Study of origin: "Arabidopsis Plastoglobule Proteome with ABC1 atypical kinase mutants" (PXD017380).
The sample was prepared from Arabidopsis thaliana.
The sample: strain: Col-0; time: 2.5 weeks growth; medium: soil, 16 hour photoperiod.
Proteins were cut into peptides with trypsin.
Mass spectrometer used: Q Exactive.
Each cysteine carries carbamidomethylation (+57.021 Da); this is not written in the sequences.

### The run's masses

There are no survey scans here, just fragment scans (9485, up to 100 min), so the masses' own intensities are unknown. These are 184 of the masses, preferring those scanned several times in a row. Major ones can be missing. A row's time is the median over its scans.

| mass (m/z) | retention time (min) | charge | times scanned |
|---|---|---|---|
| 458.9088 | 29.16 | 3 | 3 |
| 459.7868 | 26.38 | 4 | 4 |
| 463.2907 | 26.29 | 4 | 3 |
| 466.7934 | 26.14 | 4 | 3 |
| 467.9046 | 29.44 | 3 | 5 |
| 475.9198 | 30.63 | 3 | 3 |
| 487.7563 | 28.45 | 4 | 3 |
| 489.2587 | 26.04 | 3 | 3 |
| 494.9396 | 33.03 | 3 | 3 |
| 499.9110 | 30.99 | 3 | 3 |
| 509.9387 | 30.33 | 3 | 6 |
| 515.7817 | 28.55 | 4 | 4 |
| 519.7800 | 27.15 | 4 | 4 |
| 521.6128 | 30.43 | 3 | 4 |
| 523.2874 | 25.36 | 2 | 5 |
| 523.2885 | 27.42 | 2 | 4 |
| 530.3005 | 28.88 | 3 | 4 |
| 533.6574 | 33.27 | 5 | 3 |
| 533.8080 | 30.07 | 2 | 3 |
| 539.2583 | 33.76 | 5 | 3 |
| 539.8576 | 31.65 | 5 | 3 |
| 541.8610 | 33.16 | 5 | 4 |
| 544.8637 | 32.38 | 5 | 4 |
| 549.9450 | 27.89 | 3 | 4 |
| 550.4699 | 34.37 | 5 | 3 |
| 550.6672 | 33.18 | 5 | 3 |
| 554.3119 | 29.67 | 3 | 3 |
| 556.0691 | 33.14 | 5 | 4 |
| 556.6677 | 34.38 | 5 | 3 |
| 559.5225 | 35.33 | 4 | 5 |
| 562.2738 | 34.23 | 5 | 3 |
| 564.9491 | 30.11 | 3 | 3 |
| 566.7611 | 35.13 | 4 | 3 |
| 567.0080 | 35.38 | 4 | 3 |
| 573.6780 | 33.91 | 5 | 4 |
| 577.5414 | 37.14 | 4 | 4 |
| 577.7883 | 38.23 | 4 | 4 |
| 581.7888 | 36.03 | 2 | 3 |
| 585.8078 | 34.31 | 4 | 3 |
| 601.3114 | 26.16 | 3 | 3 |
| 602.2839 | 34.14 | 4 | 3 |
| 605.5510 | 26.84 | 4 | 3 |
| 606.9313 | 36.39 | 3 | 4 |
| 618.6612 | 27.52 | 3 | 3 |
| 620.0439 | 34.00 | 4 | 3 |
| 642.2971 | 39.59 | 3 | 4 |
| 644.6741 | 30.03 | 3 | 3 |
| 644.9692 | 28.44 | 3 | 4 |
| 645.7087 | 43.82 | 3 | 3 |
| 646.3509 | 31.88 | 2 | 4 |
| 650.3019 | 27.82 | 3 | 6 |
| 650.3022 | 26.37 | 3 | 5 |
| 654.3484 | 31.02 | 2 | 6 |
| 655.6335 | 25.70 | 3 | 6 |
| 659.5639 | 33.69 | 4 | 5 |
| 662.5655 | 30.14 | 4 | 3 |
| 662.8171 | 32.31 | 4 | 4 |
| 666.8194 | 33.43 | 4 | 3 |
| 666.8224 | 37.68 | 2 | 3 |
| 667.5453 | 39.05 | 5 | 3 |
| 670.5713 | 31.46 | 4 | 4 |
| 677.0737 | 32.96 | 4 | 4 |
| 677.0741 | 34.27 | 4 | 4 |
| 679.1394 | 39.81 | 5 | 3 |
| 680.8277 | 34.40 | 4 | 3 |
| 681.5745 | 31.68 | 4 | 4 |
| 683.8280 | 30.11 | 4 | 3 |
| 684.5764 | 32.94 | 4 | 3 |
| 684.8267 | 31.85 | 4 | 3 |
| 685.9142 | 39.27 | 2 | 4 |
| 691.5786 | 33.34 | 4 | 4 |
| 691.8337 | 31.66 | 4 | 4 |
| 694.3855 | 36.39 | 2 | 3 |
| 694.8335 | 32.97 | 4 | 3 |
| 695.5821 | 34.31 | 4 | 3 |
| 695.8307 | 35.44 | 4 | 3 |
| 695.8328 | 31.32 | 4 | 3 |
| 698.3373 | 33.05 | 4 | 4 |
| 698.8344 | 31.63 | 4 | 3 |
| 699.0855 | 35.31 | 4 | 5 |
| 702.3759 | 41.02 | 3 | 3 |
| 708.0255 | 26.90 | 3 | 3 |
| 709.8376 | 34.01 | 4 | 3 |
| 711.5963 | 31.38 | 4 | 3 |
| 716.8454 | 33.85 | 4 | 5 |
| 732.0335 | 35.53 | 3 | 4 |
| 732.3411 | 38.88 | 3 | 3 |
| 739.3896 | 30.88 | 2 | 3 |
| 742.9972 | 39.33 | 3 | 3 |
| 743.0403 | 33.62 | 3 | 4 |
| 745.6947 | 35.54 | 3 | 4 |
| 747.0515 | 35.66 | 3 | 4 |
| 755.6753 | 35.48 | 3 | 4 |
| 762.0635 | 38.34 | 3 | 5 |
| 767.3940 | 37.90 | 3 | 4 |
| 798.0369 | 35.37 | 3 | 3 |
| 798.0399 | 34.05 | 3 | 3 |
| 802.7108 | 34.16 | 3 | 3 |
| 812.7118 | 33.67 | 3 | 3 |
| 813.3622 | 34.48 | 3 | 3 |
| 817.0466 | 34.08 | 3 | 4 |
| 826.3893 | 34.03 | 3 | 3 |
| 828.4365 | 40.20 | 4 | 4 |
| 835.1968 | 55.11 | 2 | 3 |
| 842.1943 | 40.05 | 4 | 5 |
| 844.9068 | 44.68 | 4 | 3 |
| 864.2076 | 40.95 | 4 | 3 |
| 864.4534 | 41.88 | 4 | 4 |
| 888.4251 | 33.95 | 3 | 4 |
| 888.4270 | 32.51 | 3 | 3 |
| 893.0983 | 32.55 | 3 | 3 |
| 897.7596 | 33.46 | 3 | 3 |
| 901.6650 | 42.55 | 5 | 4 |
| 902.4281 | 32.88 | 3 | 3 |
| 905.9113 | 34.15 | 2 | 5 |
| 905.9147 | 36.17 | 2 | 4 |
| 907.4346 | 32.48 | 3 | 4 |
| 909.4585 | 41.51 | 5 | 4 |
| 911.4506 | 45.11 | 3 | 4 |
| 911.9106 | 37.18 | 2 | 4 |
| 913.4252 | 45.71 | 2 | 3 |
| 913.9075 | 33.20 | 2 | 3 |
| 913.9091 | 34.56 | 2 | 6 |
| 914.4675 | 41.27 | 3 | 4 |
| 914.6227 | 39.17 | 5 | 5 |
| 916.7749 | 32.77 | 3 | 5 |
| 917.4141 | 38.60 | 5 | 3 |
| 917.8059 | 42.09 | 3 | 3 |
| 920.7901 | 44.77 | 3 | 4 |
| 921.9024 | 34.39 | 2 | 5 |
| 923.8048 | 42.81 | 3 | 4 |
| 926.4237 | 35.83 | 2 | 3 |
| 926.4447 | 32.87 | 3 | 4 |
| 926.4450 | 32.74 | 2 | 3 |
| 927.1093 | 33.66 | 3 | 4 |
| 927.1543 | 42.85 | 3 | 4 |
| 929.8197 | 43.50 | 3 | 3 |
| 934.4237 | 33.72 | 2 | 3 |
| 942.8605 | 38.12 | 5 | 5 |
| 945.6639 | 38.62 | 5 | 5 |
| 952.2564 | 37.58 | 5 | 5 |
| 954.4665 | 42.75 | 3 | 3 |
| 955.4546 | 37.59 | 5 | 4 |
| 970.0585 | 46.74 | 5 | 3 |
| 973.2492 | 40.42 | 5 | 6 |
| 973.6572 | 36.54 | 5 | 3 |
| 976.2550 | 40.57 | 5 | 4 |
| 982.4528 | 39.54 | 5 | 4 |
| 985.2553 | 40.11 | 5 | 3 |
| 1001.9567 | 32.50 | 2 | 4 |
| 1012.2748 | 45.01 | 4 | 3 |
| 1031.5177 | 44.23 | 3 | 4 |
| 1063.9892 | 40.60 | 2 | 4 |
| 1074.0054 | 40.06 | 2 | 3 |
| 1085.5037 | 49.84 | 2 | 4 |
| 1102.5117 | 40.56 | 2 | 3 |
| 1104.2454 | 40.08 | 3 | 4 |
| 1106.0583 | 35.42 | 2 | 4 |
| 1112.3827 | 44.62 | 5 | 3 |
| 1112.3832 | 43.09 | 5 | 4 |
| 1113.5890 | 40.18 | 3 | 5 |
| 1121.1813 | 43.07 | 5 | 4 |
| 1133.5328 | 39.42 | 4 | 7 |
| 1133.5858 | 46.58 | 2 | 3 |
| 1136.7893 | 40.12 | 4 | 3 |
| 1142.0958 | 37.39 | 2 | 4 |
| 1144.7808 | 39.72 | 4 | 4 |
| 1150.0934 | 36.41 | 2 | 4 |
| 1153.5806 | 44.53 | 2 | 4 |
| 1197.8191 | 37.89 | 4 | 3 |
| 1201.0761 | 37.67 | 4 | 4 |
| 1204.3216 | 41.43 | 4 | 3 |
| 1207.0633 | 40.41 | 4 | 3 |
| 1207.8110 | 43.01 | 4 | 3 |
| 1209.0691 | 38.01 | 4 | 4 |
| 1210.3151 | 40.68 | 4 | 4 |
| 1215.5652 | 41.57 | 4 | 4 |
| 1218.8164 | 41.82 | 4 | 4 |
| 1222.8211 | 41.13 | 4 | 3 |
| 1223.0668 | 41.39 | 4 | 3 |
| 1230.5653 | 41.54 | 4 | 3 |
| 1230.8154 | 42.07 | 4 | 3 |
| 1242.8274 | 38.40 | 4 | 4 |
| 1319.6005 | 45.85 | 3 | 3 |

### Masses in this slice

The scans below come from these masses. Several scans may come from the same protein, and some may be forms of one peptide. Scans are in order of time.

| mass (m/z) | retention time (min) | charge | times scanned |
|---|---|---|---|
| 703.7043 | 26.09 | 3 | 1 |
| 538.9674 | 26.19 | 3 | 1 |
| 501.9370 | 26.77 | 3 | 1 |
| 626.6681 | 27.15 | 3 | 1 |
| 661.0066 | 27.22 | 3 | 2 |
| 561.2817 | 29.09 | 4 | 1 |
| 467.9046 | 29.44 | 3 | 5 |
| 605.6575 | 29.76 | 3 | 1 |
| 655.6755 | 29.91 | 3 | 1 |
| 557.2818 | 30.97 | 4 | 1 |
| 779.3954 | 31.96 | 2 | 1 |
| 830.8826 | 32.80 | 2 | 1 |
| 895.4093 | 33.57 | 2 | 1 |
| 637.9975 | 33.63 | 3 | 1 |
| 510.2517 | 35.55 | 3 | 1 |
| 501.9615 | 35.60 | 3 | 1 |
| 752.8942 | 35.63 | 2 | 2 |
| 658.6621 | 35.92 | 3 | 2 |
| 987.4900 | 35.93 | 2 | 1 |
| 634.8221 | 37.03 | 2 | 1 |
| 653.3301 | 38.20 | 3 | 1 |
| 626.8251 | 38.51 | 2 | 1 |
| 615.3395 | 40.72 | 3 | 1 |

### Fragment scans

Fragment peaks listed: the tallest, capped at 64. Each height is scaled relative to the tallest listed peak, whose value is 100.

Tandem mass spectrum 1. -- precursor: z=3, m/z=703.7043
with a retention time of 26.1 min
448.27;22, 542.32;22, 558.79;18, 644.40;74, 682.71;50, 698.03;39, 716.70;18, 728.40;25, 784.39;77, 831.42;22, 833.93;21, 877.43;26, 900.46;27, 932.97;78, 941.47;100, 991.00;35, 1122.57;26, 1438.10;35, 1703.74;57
Interpreted peaks:
- 448.27: y4
- 644.40: y6
- 1122.57: y10
- 784.39: y14^2
- 833.93: y15^2
- 877.43: y16^2
- 941.47: y17^2
- 991.00: y18^2
- 542.32: b5
- 728.40: b7
- 558.79: b10^2
- 831.42: b15^2
- 932.97: y17-17^2
- 698.03: p-17^3
Matches: {"KVQSVGEKMEM[Oxidation]TTPVITSK": "99%"}

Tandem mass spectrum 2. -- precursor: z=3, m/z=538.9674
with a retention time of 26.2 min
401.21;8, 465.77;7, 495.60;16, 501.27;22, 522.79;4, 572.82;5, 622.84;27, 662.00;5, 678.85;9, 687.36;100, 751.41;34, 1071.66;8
Interpreted peaks: none made
Matches: unassigned

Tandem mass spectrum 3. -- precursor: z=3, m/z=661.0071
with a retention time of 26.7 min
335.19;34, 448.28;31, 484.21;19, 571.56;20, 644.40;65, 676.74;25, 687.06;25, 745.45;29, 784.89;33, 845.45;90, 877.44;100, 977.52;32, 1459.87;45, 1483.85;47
Relative to scan 1, the neutral mass is about 128.09 Da lighter. The peaks in common include scan 1's y4, y6 and y16^2.
Interpreted peaks:
- 335.19: y3
- 448.28: y4
- 644.40: y6
- 745.45: y7
- 977.52: y9
- 877.44: y16^2
Matches: {"VQSVGEKM[Oxidation]EMTTPVITSK": "65%", "VQSVGEKMEM[Oxidation]TTPVITSK": "25%"}
Too few site-determining ions to place the modification firmly.

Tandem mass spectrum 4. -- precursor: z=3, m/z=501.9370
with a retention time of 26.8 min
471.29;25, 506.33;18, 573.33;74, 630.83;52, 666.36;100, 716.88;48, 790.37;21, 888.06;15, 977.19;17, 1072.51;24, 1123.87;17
Interpreted peaks:
- 471.29: y4
- 573.33: y10^2
- 630.83: y11^2
- 666.36: y12^2
- 716.88: y13^2
- 790.37: b7
Matches: {"ATADFRQVGSPNIK": "90%"}

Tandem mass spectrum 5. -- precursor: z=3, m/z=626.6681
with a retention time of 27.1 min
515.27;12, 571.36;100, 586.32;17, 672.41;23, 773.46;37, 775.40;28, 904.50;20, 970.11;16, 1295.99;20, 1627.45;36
Interpreted peaks:
- 571.36: y5
- 672.41: y6
- 773.46: y7
- 904.50: y8
- 775.40: y13^2
- 586.32: b5
Matches: {"NTIKEKMEMTTPVVTR": "90%"}

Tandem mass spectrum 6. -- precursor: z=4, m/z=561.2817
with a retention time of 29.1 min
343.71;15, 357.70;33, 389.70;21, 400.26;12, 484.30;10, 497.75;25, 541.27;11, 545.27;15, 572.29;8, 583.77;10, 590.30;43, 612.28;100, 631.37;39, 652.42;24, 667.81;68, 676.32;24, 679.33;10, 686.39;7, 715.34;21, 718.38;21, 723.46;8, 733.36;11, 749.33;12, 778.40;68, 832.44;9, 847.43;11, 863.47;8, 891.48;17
Interpreted peaks:
- 590.30: y7
- 718.38: y8
- 847.43: y9
- 497.75: y10^2
- 583.77: y12^2
- 612.28: y13^2
- 676.32: y14^2
- 484.30: b4
- 631.37: b5
- 778.40: b6
- 389.70: b6^2
- 891.48: b7
- 572.29: y7-18
- 667.81: y14-17^2
Matches: {"VIRDFM[Oxidation]IQGGDFEKGNGTGGK": "90%"}

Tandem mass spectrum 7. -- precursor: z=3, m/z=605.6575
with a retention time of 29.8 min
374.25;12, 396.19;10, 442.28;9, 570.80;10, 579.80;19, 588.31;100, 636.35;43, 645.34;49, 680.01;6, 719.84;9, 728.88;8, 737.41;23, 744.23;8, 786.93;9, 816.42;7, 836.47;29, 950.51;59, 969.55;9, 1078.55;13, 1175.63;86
Interpreted peaks:
- 374.25: y3
- 636.35: y5
- 836.47: y7
- 950.51: y8
- 1078.55: y9
- 1175.63: y10
- 588.31: y10^2
- 645.34: y11^2
- 786.93: y14^2
- 579.80: y10-17^2
- 728.88: y13-17^2
- 396.19: b4-17
Matches: {"NQVALNPQNTVFDAKR": "99%"}

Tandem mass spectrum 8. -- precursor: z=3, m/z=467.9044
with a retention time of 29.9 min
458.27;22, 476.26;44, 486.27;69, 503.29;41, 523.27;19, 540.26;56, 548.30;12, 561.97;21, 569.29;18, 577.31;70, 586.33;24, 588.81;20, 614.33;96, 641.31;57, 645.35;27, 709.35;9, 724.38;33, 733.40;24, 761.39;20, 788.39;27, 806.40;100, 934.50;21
Interpreted peaks:
- 540.26: y4
- 641.31: y5
- 788.39: y6
- 486.27: b4
- 614.33: b5
- 761.39: b6
- 476.26: y4-64
- 577.31: y5-64
- 724.38: y6-64
- 458.27: a4
- 586.33: a5
- 733.40: a6
Matches: {"R[Methyl]VSEQFTAM[Oxidation]FR": "20%", "RVSE[Methyl]QFTAM[Oxidation]FR": "15%", "something else": "65%"}
Too few site-determining ions to place the modification firmly.

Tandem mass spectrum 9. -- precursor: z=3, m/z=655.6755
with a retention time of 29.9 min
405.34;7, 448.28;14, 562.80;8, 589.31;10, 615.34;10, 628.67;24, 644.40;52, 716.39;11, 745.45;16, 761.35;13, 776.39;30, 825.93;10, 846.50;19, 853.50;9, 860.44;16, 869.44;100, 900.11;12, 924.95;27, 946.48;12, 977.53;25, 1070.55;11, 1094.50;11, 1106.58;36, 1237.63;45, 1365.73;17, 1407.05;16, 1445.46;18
Compared with scan 1, the neutral mass is about 144.09 Da lighter. Recurring here: that scan's y4 and y6. Moved by the same mass, divided by the ion's charge: scan 1's y17^2 to 869.44 (y16^2 here).
Interpreted peaks:
- 448.28: y4
- 644.40: y6
- 745.45: y7
- 846.50: y8
- 977.53: y9
- 1106.58: y10
- 1237.63: y11
- 1365.73: y12
- 776.39: y14^2
- 825.93: y15^2
- 869.44: y16^2
- 860.44: y16-18^2
- 924.95: y17-17^2
Matches: {"VQSVGEKMEMTTPVITSK": "99%"}

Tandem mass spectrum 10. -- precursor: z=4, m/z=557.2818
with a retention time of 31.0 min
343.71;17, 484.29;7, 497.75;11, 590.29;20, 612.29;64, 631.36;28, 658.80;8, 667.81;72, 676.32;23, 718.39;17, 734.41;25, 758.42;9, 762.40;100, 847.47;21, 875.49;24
Relative to scan 6, this peptide measures about 16.00 Da lighter. Shared peaks include that scan's b4, b5, y7, y8, y10^2, y13^2 and y14^2. Shifted by that mass: scan 6's b6 to 762.40, b7 to 875.49.
Interpreted peaks:
- 590.29: y7
- 718.39: y8
- 497.75: y10^2
- 612.29: y13^2
- 676.32: y14^2
- 484.29: b4
- 631.36: b5
- 762.40: b6
- 875.49: b7
- 667.81: y14-17^2
- 734.41: a6
Matches: {"VIRDFMIQGGDFEKGNGTGGK": "90%"}

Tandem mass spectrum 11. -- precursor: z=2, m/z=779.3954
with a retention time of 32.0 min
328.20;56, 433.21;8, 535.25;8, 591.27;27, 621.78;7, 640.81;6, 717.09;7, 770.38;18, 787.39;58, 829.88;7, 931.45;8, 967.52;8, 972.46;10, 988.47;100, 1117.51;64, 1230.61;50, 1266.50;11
Interpreted peaks:
- 433.21: y4
- 591.27: y6
- 787.39: y8
- 931.45: y10
- 988.47: y11
- 1117.51: y12
- 1230.61: y13
- 967.52: b10
- 770.38: p-18^2
Matches: {"DLVLEGGSPVGTDNGK": "90%"}

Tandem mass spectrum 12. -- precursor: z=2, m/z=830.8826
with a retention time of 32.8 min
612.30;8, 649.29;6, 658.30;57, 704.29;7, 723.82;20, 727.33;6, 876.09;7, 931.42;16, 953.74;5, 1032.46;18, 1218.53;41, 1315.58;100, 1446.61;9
Interpreted peaks:
- 612.30: y6
- 727.33: y7
- 931.42: y9
- 1032.46: y10
- 1218.53: y12
- 1315.58: y13
- 658.30: y13^2
- 1446.61: y14
- 723.82: y14^2
- 649.29: y13-18^2
Matches: {"TIMPGETGFDSYGASK": "90%"}

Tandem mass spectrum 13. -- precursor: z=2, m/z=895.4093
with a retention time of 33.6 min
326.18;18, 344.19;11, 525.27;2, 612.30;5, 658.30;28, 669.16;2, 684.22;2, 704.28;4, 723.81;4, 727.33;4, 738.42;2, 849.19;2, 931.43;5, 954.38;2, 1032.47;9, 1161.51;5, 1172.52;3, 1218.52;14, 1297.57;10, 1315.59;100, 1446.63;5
Relative to scan 12, this peptide measures about 129.05 Da heavier. Recurring here: that scan's y7, y9, y10, y12, y13, y13^2, y14 and y14^2.
Interpreted peaks:
- 525.27: y5
- 612.30: y6
- 727.33: y7
- 931.43: y9
- 1032.47: y10
- 1161.51: y11
- 1218.52: y12
- 1315.59: y13
- 658.30: y13^2
- 1446.63: y14
- 723.81: y14^2
- 344.19: y4-18
- 1297.57: y13-18
- 326.18: b3-18
Matches: {"ETIMPGETGFDSYGASK": "90%"}

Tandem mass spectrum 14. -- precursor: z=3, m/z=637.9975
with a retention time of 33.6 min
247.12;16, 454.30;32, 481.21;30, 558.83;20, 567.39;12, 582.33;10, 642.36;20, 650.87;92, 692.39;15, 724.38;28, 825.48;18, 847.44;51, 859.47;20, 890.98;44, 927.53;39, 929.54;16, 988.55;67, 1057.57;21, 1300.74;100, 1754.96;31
Interpreted peaks:
- 454.30: y4
- 567.39: y5
- 825.48: y8
- 988.55: y9
- 558.83: y10^2
- 1300.74: y12
- 650.87: y12^2
- 724.38: y13^2
- 847.44: y15^2
- 890.98: y16^2
- 642.36: y12-17^2
- 692.39: y13-64^2
- 481.21: SFVM[Oxidation] internal
Matches: {"MSFVM[Oxidation]PSKYGSNLPLPK": "98%"}

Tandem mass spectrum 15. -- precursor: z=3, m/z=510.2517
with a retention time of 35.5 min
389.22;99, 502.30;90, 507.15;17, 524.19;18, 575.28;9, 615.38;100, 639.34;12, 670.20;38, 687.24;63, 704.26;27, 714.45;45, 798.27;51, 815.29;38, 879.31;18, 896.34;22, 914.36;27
Interpreted peaks:
- 502.30: y4
- 615.38: y5
- 714.45: y6
- 687.24: b5
- 815.29: b6
- 914.36: b7
- 507.15: b4-17
- 670.20: b5-17
- 798.27: b6-17
Matches: {"QNQEYQVLLDVR with an aluminium ion in place of three protons (+23.958 Da) (unlocalised)": "40%", "something else": "60%"}

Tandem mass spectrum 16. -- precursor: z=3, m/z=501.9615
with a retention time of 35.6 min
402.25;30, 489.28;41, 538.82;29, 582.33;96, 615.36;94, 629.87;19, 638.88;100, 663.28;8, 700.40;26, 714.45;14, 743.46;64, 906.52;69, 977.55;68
Interpreted peaks:
- 977.55: y9
- 489.28: y9^2
- 538.82: y10^2
- 582.33: y11^2
- 638.88: y12^2
- 629.87: b12^2
Matches: {"NLLSVGYKNVIGAR": "90%"}

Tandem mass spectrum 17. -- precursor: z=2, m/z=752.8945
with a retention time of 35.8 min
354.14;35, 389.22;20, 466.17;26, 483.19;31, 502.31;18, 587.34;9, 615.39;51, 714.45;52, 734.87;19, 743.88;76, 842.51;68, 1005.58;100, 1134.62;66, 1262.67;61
Interpreted peaks:
- 389.22: y3
- 502.31: y4
- 615.39: y5
- 714.45: y6
- 842.51: y7
- 1005.58: y8
- 1134.62: y9
- 1262.67: y10
- 354.14: b3-17
- 483.19: b4-17
- 743.88: p-18^2
Matches: {"QNQEYQVLLDVR": "99%"}

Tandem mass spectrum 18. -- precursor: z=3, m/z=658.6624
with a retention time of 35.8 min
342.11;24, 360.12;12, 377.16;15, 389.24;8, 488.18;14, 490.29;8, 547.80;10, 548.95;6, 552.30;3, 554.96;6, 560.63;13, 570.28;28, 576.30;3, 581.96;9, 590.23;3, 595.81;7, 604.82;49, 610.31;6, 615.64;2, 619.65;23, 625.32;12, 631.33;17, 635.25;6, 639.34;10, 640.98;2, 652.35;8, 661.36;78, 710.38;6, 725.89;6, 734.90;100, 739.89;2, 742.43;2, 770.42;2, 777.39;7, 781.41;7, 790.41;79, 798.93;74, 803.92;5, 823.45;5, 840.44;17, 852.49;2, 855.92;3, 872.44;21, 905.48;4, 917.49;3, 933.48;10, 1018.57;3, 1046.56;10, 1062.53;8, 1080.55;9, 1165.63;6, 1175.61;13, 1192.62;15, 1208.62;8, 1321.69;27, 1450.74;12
Interpreted peaks:
- 389.24: y3
- 552.30: y4
- 639.34: y5
- 710.38: y6
- 823.45: y7
- 490.29: y8^2
- 547.80: y9^2
- 1208.62: y10
- 604.82: y10^2
- 1321.69: y11
- 661.36: y11^2
- 734.90: y12^2
- 798.93: y13^2
- 872.44: y14^2
- 581.96: y14^3
- 615.64: y15^3
- 595.81: y10-18^2
- 652.35: y11-18^2
- 1450.74: y12-18
- 725.89: y12-18^2
- 790.41: y13-17^2
- 840.44: y14-64^2
- 360.12: b3-18
- 488.18: b4-18
- 635.25: b5-18
Matches: {"ETM[Oxidation]QFLNDRLASYLEK": "99%"}

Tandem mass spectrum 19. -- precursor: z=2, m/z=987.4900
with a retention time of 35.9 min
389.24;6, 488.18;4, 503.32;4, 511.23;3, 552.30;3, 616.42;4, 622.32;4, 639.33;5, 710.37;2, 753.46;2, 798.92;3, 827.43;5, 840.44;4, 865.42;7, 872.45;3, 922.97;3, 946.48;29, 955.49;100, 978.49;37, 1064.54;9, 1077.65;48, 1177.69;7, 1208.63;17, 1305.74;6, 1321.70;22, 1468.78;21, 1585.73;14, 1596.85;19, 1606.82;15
The same neutral mass as scan 18, in a different charge state and at about the same time. Recurring here: that scan's y3, y4, y5, y6, y10, y11, y13^2 and y14^2.
Interpreted peaks:
- 389.24: y3
- 552.30: y4
- 639.33: y5
- 710.37: y6
- 1208.63: y10
- 1321.70: y11
- 1468.78: y12
- 1596.85: y13
- 798.92: y13^2
- 872.45: y14^2
- 922.97: y15^2
- 1585.73: b13
- 622.32: y5-17
- 840.44: y14-64^2
- 488.18: b4-18
- 955.49: p-64^2
- 978.49: p-18^2
Matches: {"ETM[Oxidation]QFLNDRLASYLEK": "99%"}

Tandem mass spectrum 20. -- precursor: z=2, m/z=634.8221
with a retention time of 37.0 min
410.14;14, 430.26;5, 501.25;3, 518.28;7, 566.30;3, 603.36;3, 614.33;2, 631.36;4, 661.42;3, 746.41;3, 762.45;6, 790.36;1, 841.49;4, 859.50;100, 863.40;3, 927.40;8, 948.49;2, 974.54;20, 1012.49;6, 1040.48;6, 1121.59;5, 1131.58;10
Interpreted peaks:
- 762.45: y6
- 859.50: y7
- 430.26: y7^2
- 974.54: y8
- 1121.59: y9
- 410.14: b3
- 927.40: b7
- 1040.48: b8
- 841.49: y7-18
- 863.40: b7-64
- 1012.49: a8
Matches: {"M[Oxidation]FDPTYRIPL": "99%"}

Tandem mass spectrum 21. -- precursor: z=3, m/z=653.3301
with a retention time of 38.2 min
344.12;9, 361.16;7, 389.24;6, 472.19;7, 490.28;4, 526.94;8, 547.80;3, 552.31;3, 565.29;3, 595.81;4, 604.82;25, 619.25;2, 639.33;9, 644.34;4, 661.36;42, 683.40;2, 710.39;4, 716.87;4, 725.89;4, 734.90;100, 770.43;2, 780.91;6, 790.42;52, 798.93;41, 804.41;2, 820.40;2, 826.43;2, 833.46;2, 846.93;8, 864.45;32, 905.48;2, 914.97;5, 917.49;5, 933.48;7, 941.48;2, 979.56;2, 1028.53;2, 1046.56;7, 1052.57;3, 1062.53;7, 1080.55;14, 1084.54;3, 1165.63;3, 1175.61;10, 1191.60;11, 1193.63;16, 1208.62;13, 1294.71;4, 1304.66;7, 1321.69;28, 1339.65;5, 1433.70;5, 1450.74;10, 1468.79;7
Against scan 18, the neutral mass is about 16.00 Da lighter. Shared peaks include scan 18's y8^2, y9^2, y10, y10^2, y11, y11^2, y12^2 and y13^2. Shifted by that mass, divided by the ion's charge: scan 18's y14^2 to 864.45.
Interpreted peaks:
- 389.24: y3
- 552.31: y4
- 639.33: y5
- 710.39: y6
- 979.56: y8
- 490.28: y8^2
- 547.80: y9^2
- 1208.62: y10
- 604.82: y10^2
- 1321.69: y11
- 661.36: y11^2
- 1468.79: y12
- 734.90: y12^2
- 798.93: y13^2
- 864.45: y14^2
- 914.97: y15^2
- 1191.60: y10-17
- 595.81: y10-18^2
- 1304.66: y11-17
- 725.89: y12-18^2
- 790.42: y13-17^2
- 472.19: b4-18
- 619.25: b5-18
- 361.16: TMQ internal
Matches: {"ETMQFLNDRLASYLEK": "99%"}

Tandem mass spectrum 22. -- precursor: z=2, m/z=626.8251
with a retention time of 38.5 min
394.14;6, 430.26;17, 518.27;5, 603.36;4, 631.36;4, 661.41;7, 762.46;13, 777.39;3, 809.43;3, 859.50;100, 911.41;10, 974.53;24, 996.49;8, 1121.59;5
Against scan 20, this peptide measures about 15.99 Da lighter. Shared peaks include that scan's y6, y7, y7^2, y8 and y9. Shifted by that mass: that scan's b3 to 394.14, b7 to 911.41.
Interpreted peaks:
- 661.41: y5
- 762.46: y6
- 859.50: y7
- 430.26: y7^2
- 974.53: y8
- 1121.59: y9
- 394.14: b3
- 911.41: b7
- 518.27: PTYR internal
Matches: {"MFDPTYRIPL": "99%"}

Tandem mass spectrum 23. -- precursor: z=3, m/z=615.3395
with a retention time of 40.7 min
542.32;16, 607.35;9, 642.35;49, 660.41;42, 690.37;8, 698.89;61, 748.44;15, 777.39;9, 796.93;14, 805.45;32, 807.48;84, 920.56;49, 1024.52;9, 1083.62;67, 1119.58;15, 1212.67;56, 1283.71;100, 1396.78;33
Interpreted peaks:
- 660.41: y6
- 807.48: y7
- 920.56: y8
- 1083.62: y9
- 542.32: y9^2
- 1212.67: y10
- 1283.71: y11
- 642.35: y11^2
- 1396.78: y12
- 698.89: y12^2
- 748.44: y13^2
- 805.45: y14^2
- 796.93: y14-17^2
Matches: {"SFNVLAEYLFGKNTIK": "99%"}

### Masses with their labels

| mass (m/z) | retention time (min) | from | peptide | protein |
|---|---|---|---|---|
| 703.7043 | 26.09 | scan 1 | KVQSVGEKMEM[Oxidation]TTPVITSK | At3g10130 |
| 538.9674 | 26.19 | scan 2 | unlabelled | - |
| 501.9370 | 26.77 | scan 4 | ATADFRQVGSPNIK | STR4 |
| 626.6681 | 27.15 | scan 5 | NTIKEKMEMTTPVVTR | At3g10130 |
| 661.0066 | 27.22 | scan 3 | VQSVGEKM[Oxidation]EMTTPVITSK (site uncertain) | At3g10130 |
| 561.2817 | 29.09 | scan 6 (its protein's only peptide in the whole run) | VIRDFM[Oxidation]IQGGDFEKGNGTGGK | PNSL5 (rests on one peptide) |
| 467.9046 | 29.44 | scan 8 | R[Methyl]VSEQFTAM[Oxidation]FR (only a guess) | TUBB4 (or a close relative), if the peptide is right |
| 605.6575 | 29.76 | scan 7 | NQVALNPQNTVFDAKR | HSP70-5 |
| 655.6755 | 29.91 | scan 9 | VQSVGEKMEMTTPVITSK | At3g10130 |
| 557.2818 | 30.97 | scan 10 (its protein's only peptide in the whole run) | VIRDFMIQGGDFEKGNGTGGK | PNSL5 (rests on one peptide) |
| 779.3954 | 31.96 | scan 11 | DLVLEGGSPVGTDNGK | CCD4 |
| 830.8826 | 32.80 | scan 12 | TIMPGETGFDSYGASK | At3g10130 |
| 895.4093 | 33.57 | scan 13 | ETIMPGETGFDSYGASK | At3g10130 |
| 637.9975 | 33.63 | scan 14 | MSFVM[Oxidation]PSKYGSNLPLPK | At3g10130 |
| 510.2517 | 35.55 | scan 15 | QNQEYQVLLDVR with an aluminium ion in place of three protons (+23.958 Da) (unlocalised) (only a guess) | - |
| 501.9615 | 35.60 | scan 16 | NLLSVGYKNVIGAR | GRF11 (or a close relative) |
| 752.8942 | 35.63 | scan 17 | QNQEYQVLLDVR | - |
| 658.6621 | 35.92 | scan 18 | ETM[Oxidation]QFLNDRLASYLEK | - |
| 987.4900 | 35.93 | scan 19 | ETM[Oxidation]QFLNDRLASYLEK | - |
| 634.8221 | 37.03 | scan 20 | M[Oxidation]FDPTYRIPL | PAP4 (or a close relative) |
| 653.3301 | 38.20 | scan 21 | ETMQFLNDRLASYLEK | - |
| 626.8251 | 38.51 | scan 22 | MFDPTYRIPL | PAP4 (or a close relative) |
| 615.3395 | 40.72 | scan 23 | SFNVLAEYLFGKNTIK | At3g10130 |

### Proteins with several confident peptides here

- Scans 1, 3, 5, 9, 12, 13, 14 and 23: 7 peptides of Heme-binding-like protein At3g10130, chloroplastic (At3g10130, Q9SR77). These scans cover residues 140-203 and 212-228 of its 309 residues.